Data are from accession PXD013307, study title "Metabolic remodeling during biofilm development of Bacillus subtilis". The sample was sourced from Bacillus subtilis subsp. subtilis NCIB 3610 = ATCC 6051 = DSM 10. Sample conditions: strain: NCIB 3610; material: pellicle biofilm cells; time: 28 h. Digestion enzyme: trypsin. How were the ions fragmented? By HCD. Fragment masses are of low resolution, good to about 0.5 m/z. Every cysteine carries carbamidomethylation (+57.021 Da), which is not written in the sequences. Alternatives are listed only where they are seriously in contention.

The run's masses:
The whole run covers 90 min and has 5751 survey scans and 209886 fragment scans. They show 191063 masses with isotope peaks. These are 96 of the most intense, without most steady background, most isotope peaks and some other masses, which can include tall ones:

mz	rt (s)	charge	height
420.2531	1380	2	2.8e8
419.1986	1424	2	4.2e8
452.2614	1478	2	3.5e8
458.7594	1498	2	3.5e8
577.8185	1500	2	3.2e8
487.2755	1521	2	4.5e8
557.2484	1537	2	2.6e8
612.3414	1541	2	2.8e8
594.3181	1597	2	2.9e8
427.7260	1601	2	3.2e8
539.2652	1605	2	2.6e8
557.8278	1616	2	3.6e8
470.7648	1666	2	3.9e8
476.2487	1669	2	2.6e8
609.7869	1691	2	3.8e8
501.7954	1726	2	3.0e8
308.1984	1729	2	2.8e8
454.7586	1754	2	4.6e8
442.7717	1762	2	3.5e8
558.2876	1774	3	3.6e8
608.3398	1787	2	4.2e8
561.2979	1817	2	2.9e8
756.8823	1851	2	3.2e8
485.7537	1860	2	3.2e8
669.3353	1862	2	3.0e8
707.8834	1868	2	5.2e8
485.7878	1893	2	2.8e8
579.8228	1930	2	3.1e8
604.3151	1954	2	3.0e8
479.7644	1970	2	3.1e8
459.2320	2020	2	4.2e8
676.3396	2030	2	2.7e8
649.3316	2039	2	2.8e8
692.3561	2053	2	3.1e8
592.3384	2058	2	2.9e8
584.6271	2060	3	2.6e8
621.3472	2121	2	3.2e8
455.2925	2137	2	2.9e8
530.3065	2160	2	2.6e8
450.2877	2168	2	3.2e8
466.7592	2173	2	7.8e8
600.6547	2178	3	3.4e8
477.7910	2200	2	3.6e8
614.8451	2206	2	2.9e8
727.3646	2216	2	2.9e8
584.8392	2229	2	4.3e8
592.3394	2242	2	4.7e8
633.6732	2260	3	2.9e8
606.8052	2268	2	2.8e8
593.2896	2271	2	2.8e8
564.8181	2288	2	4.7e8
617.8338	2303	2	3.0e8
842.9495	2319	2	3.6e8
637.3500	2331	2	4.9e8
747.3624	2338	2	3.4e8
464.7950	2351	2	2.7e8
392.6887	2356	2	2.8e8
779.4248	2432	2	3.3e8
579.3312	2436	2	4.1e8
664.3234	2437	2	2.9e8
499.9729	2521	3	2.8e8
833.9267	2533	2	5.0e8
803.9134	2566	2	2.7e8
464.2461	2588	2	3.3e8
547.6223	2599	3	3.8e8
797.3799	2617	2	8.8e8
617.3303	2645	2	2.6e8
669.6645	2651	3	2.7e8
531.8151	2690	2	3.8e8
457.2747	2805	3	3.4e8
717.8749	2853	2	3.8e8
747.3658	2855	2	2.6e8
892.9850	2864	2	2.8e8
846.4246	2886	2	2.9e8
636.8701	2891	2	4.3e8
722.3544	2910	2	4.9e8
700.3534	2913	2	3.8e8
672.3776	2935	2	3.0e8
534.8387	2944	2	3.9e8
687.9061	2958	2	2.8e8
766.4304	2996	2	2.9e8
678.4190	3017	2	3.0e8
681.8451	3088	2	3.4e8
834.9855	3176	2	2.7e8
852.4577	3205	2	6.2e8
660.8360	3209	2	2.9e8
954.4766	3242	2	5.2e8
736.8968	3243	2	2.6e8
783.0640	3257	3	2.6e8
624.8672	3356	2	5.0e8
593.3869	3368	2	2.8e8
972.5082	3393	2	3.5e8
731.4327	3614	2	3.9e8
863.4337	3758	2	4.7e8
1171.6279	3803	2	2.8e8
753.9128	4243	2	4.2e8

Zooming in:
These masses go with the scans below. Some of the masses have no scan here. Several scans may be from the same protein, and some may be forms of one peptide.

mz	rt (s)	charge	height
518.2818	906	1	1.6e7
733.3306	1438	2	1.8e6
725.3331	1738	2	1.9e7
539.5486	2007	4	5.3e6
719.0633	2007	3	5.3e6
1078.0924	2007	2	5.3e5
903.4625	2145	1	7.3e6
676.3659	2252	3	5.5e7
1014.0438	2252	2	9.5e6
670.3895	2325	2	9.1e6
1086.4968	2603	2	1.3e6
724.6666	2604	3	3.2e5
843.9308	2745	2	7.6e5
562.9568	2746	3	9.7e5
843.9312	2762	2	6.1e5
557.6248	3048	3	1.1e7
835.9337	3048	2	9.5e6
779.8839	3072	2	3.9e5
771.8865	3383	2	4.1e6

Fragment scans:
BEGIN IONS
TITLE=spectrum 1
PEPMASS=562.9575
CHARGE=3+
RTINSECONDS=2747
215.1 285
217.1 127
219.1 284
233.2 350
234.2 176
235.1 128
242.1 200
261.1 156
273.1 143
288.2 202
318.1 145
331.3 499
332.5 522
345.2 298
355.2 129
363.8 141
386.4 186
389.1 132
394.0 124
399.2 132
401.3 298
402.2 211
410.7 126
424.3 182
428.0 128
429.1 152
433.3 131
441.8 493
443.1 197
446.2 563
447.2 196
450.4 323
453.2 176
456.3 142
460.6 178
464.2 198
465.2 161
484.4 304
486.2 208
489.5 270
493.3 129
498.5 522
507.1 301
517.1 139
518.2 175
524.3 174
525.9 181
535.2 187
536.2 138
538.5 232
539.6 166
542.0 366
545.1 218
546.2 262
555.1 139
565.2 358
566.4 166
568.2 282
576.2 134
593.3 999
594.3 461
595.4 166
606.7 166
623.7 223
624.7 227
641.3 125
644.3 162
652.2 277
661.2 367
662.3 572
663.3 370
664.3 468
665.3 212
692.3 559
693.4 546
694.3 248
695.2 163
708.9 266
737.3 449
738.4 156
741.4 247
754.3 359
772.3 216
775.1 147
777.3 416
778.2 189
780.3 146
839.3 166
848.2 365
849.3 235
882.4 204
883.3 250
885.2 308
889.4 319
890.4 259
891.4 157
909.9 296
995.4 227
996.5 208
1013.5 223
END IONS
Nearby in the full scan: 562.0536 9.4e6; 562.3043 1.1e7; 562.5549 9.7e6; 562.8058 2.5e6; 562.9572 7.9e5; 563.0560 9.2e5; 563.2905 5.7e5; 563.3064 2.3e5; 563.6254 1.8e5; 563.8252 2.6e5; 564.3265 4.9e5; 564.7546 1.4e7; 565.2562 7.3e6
Ion assignments: 288.2 [y2], 345.2 [y3], 446.2 [y4], 593.3 [y5], 692.3 [y6], 839.3 [y7], 664.3 [b6], 777.3 [b7], 389.1 [b7(2+)], 848.2 [b8], 995.4 [b9], 498.5 [b9(2+)], 576.2 [y5-NH3], 447.2 [y4 13C], 594.3 [y5 13C], 665.3 [b6 13C], 778.2 [b7 13C], 849.3 [b8 13C]
Suggested sequence: KADEYGIAM[Oxidation]VFTGIR, probability 99%
Source protein: Bifunctional purine biosynthesis protein PurH (purH, P12048)

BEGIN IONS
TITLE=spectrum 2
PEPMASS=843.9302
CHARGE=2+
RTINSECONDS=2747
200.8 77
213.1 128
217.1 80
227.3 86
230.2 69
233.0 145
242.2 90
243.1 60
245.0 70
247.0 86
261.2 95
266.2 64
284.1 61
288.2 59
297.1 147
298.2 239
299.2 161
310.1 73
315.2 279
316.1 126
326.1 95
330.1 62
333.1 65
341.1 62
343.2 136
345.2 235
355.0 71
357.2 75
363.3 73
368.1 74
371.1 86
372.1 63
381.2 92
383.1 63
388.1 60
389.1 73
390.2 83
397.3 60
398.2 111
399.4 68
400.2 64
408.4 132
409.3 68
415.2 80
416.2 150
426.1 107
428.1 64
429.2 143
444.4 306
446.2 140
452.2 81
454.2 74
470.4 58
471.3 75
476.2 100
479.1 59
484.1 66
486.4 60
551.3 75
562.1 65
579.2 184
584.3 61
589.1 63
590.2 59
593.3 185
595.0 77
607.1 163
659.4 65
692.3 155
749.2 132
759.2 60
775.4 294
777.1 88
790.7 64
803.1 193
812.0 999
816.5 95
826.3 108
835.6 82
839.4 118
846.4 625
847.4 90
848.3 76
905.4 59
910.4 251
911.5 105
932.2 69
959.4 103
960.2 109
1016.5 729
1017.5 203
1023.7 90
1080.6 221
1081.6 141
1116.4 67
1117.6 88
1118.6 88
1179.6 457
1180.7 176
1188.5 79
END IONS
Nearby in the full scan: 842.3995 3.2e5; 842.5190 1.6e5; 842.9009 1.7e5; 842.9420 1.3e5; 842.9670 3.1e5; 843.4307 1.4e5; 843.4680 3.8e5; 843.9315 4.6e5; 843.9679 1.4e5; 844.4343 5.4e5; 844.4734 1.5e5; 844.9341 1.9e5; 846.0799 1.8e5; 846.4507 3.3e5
The same neutral mass as scan 1, at another charge and at about the same time. The peaks in common include scan 1's y2, y3, y4, y5, y6 and y7.
Ion assignments: 288.2 [y2], 345.2 [y3], 446.2 [y4], 593.3 [y5], 692.3 [y6], 839.4 [y7], 910.4 [y8], 1023.7 [y9], 1080.6 [y10], 315.2 [b3], 607.1 [b5], 429.2 [y4-NH3], 297.1 [b3-H2O], 426.1 [b4-H2O], 416.2 [a4], 579.2 [a5], 911.5 [y8 13C], 1081.6 [y10 13C]
Suggested sequence: KADEYGIAM[Oxidation]VFTGIR, probability 99%
Source protein: Bifunctional purine biosynthesis protein PurH (purH, P12048)

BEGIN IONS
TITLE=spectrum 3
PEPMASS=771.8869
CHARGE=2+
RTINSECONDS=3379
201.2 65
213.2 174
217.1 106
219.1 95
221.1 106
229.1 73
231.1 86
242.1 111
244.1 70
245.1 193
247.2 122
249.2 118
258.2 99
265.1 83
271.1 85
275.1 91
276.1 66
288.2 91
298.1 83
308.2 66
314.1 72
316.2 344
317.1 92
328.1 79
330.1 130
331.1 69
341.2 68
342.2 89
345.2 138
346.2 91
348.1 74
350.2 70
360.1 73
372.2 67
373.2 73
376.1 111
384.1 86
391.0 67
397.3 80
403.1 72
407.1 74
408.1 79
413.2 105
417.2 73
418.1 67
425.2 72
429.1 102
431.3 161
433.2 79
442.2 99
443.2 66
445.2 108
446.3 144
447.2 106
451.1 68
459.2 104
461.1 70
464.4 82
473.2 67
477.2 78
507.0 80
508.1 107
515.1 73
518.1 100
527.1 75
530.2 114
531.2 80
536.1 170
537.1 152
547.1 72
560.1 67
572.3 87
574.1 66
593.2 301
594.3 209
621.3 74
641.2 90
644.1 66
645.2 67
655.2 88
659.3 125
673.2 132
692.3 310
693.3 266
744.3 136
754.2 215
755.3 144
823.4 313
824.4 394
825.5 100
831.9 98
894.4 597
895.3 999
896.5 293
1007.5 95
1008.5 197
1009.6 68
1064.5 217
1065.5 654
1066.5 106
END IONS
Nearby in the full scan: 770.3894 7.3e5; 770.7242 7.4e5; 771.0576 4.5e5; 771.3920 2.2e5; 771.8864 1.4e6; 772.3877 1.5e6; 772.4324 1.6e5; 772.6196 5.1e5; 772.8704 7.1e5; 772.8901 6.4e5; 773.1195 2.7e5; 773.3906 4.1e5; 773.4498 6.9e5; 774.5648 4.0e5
Against scan 2, the neutral mass is about 144.09 Da lighter. Shared peaks include that scan's y2, y3, y4, y5 and y6.
Ion assignments: 288.2 [y2], 345.2 [y3], 446.3 [y4], 593.2 [y5], 692.3 [y6], 823.4 [y7], 894.4 [y8], 1007.5 [y9], 1064.5 [y10], 316.2 [b3], 536.1 [b5], 271.1 [y2-NH3], 328.1 [y3-NH3], 429.1 [y4-NH3], 298.1 [b3-H2O], 461.1 [b4-H2O], 518.1 [b5-H2O], 451.1 [a4], 508.1 [a5], 621.3 [a6]
Suggested sequence: ADEYGIAMVFTGIR, probability 99%
Source protein: Bifunctional purine biosynthesis protein PurH (purH, P12048)

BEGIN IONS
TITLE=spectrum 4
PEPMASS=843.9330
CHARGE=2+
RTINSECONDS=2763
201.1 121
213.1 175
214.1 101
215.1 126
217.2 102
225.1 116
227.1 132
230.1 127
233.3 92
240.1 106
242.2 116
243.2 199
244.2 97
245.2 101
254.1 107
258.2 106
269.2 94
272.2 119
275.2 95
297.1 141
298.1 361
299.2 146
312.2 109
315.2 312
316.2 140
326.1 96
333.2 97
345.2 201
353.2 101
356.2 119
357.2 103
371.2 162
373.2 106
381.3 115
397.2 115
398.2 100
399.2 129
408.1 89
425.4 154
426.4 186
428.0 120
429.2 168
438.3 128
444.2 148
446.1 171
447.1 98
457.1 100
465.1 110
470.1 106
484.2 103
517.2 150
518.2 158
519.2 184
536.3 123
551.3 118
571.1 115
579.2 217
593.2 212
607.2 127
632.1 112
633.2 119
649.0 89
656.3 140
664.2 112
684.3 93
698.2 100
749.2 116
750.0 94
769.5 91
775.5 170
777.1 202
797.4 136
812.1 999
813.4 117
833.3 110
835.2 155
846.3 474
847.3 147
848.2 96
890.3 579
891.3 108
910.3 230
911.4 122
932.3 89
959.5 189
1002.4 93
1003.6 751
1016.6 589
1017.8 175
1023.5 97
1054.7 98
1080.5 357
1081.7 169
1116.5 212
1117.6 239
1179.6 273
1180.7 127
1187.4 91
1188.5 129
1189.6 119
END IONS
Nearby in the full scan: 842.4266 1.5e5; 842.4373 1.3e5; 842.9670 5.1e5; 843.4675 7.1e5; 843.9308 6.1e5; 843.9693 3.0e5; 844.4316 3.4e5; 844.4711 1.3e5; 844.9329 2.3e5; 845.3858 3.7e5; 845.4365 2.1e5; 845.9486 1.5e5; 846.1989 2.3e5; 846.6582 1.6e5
The same neutral mass as scan 1, in a different charge state and at about the same time. The peaks in common include that scan's b6, y3, y4 and y5.
Ion assignments: 345.2 [y3], 446.1 [y4], 593.2 [y5], 910.3 [y8], 1023.5 [y9], 1080.5 [y10], 315.2 [b3], 444.2 [b4], 607.2 [b5], 664.2 [b6], 297.1 [b3-H2O], 298.1 [b3-NH3], 579.2 [a5], 911.4 [y8 13C], 1081.7 [y10 13C]
Suggested sequence: KADEYGIAM[Oxidation]VFTGIR, probability 99%
Source protein: Bifunctional purine biosynthesis protein PurH (purH, P12048)

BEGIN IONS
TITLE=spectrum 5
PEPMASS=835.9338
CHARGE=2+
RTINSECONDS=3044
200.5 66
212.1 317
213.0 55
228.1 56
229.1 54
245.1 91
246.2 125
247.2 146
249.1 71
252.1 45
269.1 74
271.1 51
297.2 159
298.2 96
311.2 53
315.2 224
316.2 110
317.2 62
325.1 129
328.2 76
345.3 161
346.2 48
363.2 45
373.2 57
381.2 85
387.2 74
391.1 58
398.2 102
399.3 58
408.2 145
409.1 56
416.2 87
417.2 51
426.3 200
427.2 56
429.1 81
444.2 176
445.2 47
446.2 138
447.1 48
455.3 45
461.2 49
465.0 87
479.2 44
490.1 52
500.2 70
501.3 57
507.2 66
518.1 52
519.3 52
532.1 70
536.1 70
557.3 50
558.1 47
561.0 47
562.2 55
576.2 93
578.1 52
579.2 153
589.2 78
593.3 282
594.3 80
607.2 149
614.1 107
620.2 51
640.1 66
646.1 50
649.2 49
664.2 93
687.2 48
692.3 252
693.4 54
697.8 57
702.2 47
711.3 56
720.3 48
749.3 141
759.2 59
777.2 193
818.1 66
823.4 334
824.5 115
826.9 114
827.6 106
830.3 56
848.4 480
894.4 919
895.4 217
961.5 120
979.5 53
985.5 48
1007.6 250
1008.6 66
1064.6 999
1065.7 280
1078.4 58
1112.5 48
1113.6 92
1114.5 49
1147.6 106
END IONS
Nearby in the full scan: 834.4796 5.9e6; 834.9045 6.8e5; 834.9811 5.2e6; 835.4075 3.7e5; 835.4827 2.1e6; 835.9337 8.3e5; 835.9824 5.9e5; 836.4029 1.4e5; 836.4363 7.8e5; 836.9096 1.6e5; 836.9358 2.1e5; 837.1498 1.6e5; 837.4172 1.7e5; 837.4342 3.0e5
Compared with scan 2, this peptide measures about 15.99 Da lighter. The peaks in common include that scan's b3, b5, y3, y4, y5 and y6. Shifted by that mass: that scan's y7 to 823.4, y8 to 894.4, y9 to 1007.6, y10 to 1064.6.
Ion assignments: 345.3 [y3], 446.2 [y4], 593.3 [y5], 692.3 [y6], 823.4 [y7], 894.4 [y8], 1007.6 [y9], 1064.6 [y10], 315.2 [b3], 444.2 [b4], 607.2 [b5], 664.2 [b6], 777.2 [b7], 848.4 [b8], 979.5 [b9], 1078.4 [b10], 271.1 [y2-NH3], 328.2 [y3-NH3], 429.1 [y4-NH3], 589.2 [b5-H2O], 646.1 [b6-H2O], 830.3 [b8-H2O], 416.2 [a4], 579.2 [a5], 826.9 [precursor-H2O(2+)], 445.2 [b4 13C], 447.1 [y4 13C], 594.3 [y5 13C], 693.4 [y6 13C], 824.5 [y7 13C], 895.4 [y8 13C], 1008.6 [y9 13C], 1065.7 [y10 13C]
Suggested sequence: KADEYGIAMVFTGIR, probability 99%
Source protein: Bifunctional purine biosynthesis protein PurH (purH, P12048)

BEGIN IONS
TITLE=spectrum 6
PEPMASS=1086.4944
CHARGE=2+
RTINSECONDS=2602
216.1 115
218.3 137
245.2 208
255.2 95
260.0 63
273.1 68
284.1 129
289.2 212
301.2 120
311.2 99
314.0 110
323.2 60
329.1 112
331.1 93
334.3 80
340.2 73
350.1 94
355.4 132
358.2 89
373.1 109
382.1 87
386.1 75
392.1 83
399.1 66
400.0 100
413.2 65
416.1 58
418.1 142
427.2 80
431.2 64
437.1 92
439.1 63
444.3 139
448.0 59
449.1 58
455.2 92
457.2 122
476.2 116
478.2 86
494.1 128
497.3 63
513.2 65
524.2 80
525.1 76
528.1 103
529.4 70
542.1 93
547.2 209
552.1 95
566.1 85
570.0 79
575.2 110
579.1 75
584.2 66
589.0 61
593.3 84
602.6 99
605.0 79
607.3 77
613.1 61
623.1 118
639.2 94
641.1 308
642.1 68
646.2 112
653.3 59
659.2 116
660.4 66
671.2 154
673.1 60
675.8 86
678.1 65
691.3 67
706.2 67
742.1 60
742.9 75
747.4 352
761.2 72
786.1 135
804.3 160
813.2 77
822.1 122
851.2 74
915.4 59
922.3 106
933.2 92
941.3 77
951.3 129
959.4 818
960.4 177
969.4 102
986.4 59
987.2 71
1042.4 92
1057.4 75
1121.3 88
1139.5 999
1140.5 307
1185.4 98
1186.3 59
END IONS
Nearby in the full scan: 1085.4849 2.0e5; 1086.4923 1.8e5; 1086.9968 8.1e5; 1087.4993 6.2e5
Ion assignments: 218.3 [y2], 289.2 [y3], 418.1 [y4], 547.2 [y5], 646.2 [y6], 747.4 [y7], 959.4 [y9], 675.8 [y12(2+)], 922.3 [y17(2+)], 216.1 [b3], 329.1 [b4], 386.1 [b5], 659.2 [b8], 822.1 [b9], 969.4 [b10], 311.2 [b4-H2O], 455.2 [b6-H2O], 641.1 [b8-H2O], 804.3 [b9-H2O], 951.3 [b10-H2O], 301.2 [a4], 358.2 [a5], 1185.4 [y11-H2O or a12], 642.1 [b8-H2O 13C], 960.4 [y9 13C]
Suggested sequence: GSALGSDAYFPM[Oxidation]PDTVEEAAK, probability 99%
Source protein: Bifunctional purine biosynthesis protein PurH (purH, P12048)

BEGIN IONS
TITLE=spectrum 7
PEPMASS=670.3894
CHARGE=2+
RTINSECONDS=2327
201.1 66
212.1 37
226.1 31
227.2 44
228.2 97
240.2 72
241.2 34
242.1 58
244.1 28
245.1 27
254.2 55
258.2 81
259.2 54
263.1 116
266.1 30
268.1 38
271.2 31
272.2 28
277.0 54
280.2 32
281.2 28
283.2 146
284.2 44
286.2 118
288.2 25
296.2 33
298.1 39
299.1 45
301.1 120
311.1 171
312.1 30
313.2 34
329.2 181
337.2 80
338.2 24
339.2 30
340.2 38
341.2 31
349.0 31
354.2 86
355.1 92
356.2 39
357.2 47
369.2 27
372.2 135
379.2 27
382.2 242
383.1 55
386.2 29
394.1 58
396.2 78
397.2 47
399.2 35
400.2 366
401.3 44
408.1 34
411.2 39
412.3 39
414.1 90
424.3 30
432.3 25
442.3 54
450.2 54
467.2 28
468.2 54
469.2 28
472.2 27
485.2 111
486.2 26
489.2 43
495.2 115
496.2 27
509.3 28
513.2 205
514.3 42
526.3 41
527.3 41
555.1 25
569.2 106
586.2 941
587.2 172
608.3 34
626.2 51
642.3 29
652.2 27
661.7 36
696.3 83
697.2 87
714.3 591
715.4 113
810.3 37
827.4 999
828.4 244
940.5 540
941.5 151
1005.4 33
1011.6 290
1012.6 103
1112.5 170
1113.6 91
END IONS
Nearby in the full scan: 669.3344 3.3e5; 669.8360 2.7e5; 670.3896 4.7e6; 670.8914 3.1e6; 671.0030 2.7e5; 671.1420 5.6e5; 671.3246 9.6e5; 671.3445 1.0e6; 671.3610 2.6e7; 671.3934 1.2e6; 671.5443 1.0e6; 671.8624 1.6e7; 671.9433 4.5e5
Ion assignments: 288.2 [y2], 432.3 [y4], 489.2 [y5], 586.2 [y6], 714.3 [y7], 827.4 [y8], 940.5 [y9], 1011.6 [y10], 1112.5 [y11], 228.2 [b3], 329.2 [b4], 400.2 [b5], 513.2 [b6], 472.2 [y5-NH3], 569.2 [y6-NH3], 696.3 [y7-H2O], 697.2 [y7-NH3], 311.1 [b4-H2O], 382.2 [b5-H2O], 495.2 [b6-H2O], 608.3 [b7-H2O], 301.1 [a4], 372.2 [a5], 485.2 [a6], 414.1 [y8(2+) or y4-H2O], 401.3 [b5 13C], 496.2 [b6-H2O 13C], 514.3 [b6 13C], 587.2 [y6 13C], 715.4 [y7 13C], 828.4 [y8 13C], 941.5 [y9 13C], 1012.6 [y10 13C], 1113.6 [y11 13C]
Suggested sequence: AGVTAIIQPGGSIR, probability 99%
Source protein: Bifunctional purine biosynthesis protein PurH (purH, P12048)

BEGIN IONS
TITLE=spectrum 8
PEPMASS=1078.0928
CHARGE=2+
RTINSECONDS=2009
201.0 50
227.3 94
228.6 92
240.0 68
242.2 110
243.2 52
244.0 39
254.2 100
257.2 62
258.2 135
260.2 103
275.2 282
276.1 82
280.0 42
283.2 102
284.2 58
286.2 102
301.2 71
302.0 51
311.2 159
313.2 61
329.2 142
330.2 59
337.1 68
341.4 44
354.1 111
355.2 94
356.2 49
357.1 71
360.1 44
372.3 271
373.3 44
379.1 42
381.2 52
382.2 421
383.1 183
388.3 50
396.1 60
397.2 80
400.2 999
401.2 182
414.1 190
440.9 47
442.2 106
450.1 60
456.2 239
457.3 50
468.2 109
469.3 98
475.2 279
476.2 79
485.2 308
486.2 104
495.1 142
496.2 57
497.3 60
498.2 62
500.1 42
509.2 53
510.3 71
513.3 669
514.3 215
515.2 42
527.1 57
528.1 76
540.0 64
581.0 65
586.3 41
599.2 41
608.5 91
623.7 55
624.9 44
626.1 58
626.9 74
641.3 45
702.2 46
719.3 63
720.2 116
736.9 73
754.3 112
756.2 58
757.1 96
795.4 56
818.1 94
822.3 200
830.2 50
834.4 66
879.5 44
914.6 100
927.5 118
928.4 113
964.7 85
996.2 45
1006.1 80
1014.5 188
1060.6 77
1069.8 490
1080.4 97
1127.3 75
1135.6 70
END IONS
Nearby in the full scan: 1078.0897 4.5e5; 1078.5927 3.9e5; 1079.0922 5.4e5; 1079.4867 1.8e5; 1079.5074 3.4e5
Against scan 7, the neutral mass is about 815.41 Da heavier. Recurring here: that scan's b4, b5 and b6.
Ion assignments: 275.2 [y2], 388.3 [y3], 475.2 [y4], 964.7 [y18(2+)], 329.2 [b4], 400.2 [b5], 513.3 [b6], 257.2 [y2-H2O], 258.2 [y2-NH3], 311.2 [b4-H2O], 382.2 [b5-H2O], 301.2 [a4], 372.3 [a5], 485.2 [a6], 401.2 [b5 13C], 476.2 [y4 13C], 514.3 [b6 13C]
Suggested sequence: AGVTAIIQPGGSIRDEDSIKK, probability 99%
Source protein: Bifunctional purine biosynthesis protein PurH (purH, P12048)

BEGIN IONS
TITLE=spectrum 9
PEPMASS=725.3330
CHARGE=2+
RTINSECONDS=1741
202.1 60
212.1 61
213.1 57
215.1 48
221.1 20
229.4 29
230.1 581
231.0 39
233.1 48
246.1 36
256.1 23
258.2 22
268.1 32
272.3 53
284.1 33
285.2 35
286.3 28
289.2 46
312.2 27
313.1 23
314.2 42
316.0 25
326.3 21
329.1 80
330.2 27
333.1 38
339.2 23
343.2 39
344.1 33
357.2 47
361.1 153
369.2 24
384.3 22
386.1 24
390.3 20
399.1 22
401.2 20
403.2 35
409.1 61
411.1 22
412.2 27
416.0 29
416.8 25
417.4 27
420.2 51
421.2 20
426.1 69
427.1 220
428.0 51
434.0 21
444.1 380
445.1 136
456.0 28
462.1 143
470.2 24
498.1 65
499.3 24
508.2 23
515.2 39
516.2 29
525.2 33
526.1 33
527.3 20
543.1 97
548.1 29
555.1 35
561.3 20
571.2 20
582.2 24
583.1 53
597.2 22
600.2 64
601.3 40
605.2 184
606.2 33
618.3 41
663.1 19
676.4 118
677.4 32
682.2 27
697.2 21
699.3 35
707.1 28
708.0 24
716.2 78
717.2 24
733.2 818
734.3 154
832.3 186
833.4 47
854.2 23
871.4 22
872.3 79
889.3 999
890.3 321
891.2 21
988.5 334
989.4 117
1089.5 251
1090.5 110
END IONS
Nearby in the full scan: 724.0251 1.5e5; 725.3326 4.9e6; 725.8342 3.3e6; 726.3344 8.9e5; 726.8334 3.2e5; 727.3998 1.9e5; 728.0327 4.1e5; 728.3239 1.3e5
Ion assignments: 289.2 [y2], 420.2 [y3], 548.1 [y4], 605.2 [y5], 676.4 [y6], 733.2 [y7], 832.3 [y8], 889.3 [y9], 988.5 [y10], 1089.5 [y11], 230.1 [b2], 361.1 [b3], 462.1 [b4], 561.3 [b5], 618.3 [b6], 212.1 [b2-H2O], 444.1 [b4-H2O], 543.1 [b5-H2O], 600.2 [b6-H2O], 699.3 [b7-H2O], 333.1 [a3], 421.2 [y3 13C], 606.2 [y5 13C], 677.4 [y6 13C], 734.3 [y7 13C], 833.4 [y8 13C], 890.3 [y9 13C], 989.4 [y10 13C], 1090.5 [y11 13C]
Suggested sequence: DNMTVGVGAGQMNR, probability 99%
Source protein: Bifunctional purine biosynthesis protein PurH (purH, P12048)

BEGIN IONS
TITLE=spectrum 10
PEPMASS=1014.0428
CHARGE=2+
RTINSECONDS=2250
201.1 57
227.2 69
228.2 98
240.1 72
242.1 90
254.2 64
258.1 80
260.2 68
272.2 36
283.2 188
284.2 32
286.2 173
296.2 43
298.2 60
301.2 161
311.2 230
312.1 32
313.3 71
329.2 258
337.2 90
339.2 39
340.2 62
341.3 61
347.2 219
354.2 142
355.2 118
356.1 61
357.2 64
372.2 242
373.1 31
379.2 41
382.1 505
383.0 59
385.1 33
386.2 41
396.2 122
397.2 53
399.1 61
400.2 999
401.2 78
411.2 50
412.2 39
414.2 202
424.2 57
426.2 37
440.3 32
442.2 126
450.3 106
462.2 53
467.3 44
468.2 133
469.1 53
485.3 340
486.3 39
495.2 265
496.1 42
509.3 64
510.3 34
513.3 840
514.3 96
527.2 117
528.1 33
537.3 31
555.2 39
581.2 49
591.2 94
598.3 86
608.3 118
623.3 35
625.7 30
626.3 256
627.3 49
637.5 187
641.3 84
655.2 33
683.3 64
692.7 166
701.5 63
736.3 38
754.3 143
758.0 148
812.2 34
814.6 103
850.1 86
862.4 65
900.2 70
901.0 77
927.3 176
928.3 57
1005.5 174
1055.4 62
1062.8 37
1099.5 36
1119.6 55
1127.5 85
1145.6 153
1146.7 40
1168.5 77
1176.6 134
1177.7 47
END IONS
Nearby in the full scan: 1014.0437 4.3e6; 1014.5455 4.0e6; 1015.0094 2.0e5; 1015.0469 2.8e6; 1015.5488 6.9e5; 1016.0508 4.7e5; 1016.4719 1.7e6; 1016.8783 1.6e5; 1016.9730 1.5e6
Against scan 8, the neutral mass is about 128.10 Da lighter. Recurring here: scan 8's b5 and b6. Moved by the same mass: scan 8's y3 to 260.2 (y2 here), y4 to 347.2 (y3 here).
Ion assignments: 260.2 [y2], 347.2 [y3], 462.2 [y4], 591.2 [y5], 862.4 [y7], 1119.6 [y10], 1176.6 [y11], 637.5 [y12(2+)], 758.0 [y14(2+)], 814.6 [y15(2+)], 850.1 [y16(2+)], 228.2 [b3], 400.2 [b5], 513.3 [b6], 626.3 [b7], 754.3 [b8], 242.1 [y2-H2O], 311.2 [b4-H2O], 382.1 [b5-H2O], 495.2 [b6-H2O], 608.3 [b7-H2O], 301.2 [a4], 372.2 [a5], 485.3 [a6], 598.3 [a7], 329.2 [b4 or y3-H2O], 383.0 [b5-H2O 13C], 401.2 [b5 13C], 496.1 [b6-H2O 13C], 514.3 [b6 13C], 627.3 [b7 13C], 1177.7 [y11 13C]
Suggested sequence: AGVTAIIQPGGSIRDEDSIK, probability 99%
Source protein: Bifunctional purine biosynthesis protein PurH (purH, P12048)

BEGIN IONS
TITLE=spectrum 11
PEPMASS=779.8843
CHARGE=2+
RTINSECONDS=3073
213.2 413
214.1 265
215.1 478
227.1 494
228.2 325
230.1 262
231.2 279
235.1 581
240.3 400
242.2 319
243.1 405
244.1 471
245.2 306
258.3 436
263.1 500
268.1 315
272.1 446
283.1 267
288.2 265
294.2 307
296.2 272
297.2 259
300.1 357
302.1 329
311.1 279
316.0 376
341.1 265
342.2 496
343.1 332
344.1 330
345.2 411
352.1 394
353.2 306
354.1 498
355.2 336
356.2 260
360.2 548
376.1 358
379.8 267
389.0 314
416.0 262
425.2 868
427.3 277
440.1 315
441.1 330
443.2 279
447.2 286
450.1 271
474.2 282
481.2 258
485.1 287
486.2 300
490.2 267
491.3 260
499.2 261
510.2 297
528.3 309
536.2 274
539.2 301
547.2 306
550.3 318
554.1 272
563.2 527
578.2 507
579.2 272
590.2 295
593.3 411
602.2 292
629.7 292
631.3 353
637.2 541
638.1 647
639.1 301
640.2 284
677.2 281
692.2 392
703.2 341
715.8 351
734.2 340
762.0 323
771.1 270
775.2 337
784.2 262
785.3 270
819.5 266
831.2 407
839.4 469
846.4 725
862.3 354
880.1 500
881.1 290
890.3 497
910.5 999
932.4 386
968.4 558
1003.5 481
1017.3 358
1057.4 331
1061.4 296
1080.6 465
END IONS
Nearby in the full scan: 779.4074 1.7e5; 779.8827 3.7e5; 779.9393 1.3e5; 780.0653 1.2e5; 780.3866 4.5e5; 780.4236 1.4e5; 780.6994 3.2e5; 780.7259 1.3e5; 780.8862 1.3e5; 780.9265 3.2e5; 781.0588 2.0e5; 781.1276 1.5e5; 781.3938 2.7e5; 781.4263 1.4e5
Relative to scan 3, this peptide measures about 15.99 Da heavier. The peaks in common include that scan's b3, b5, y2, y3, y5 and y6. Moved by the same mass: that scan's y7 to 839.4, y8 to 910.5, y10 to 1080.6.
Ion assignments: 288.2 [y2], 345.2 [y3], 593.3 [y5], 692.2 [y6], 839.4 [y7], 910.5 [y8], 1080.6 [y10], 316.0 [b3], 536.2 [b5], 631.3 [b6-H2O], 771.1 [precursor-H2O(2+)]
Suggested sequence: ADEYGIAM[Oxidation]VFTGIR, probability 90%
Source protein: Bifunctional purine biosynthesis protein PurH (purH, P12048)

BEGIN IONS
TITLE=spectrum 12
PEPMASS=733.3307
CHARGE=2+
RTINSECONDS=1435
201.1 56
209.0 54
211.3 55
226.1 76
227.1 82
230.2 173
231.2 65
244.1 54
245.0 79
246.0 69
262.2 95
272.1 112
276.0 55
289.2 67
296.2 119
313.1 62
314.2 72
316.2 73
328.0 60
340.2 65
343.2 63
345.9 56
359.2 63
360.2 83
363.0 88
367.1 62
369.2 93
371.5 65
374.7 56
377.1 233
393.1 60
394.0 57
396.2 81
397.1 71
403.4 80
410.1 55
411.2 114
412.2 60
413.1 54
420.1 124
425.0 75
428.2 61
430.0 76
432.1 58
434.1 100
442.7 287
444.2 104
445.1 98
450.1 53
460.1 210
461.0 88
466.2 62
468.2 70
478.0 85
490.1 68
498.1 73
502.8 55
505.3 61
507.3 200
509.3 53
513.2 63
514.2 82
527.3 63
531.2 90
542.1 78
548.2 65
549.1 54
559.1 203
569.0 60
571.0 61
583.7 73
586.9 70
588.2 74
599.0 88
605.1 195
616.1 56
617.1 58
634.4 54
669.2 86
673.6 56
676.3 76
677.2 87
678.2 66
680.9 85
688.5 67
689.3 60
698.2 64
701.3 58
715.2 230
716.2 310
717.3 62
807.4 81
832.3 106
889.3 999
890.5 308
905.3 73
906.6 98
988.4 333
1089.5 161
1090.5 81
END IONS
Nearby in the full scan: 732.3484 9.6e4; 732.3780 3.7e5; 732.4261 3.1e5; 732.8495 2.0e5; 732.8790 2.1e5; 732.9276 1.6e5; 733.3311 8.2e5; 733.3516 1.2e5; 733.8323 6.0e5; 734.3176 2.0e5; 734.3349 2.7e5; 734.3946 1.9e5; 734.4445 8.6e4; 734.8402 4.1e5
Against scan 9, this peptide measures about 16.00 Da heavier. Shared peaks include scan 9's y3, y4, y5, y6, y8, y9, y10 and y11. Moved by the same mass: scan 9's b3 to 377.1, b4 to 478.0.
Ion assignments: 289.2 [y2], 420.1 [y3], 548.2 [y4], 605.1 [y5], 676.3 [y6], 832.3 [y8], 889.3 [y9], 988.4 [y10], 1089.5 [y11], 377.1 [b3], 478.0 [b4], 272.1 [y2-NH3], 531.2 [y4-NH3], 588.2 [y5-NH3], 460.1 [b4-H2O], 559.1 [b5-H2O], 616.1 [b6-H2O], 617.1 [b6-NH3], 715.2 [b7-H2O], 450.1 [a4], 716.2 [b7-NH3 or y7-NH3], 890.5 [y9 13C], 1090.5 [y11 13C]
Suggested sequence: DNM[Oxidation]TVGVGAGQMNR, probability 99%
Source protein: Bifunctional purine biosynthesis protein PurH (purH, P12048)

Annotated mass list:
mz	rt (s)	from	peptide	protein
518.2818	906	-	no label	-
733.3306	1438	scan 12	DNM[Oxidation]TVGVGAGQMNR	purH
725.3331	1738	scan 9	DNMTVGVGAGQMNR	purH
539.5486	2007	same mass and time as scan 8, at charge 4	AGVTAIIQPGGSIRDEDSIKK	purH
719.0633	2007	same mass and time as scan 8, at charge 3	AGVTAIIQPGGSIRDEDSIKK	purH
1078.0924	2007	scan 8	AGVTAIIQPGGSIRDEDSIKK	purH
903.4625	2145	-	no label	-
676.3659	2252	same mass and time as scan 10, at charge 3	AGVTAIIQPGGSIRDEDSIK	purH
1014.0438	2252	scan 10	AGVTAIIQPGGSIRDEDSIK	purH
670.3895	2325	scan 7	AGVTAIIQPGGSIR	purH
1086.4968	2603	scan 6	GSALGSDAYFPM[Oxidation]PDTVEEAAK	purH
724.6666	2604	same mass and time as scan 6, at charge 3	GSALGSDAYFPM[Oxidation]PDTVEEAAK	purH
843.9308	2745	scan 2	KADEYGIAM[Oxidation]VFTGIR	purH
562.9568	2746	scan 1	KADEYGIAM[Oxidation]VFTGIR	purH
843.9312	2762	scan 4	KADEYGIAM[Oxidation]VFTGIR	purH
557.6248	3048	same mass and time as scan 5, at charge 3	KADEYGIAMVFTGIR	purH
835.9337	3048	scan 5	KADEYGIAMVFTGIR	purH
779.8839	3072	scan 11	ADEYGIAM[Oxidation]VFTGIR	purH
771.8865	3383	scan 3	ADEYGIAMVFTGIR	purH

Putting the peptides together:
- Scans 1, 2, 3, 4, 5, 6, 7, 8, 9, 10, 11 and 12: 7 peptides of Bifunctional purine biosynthesis protein PurH (purH, P12048). These scans cover residues 423-436 and 453-508 of its 512 residues.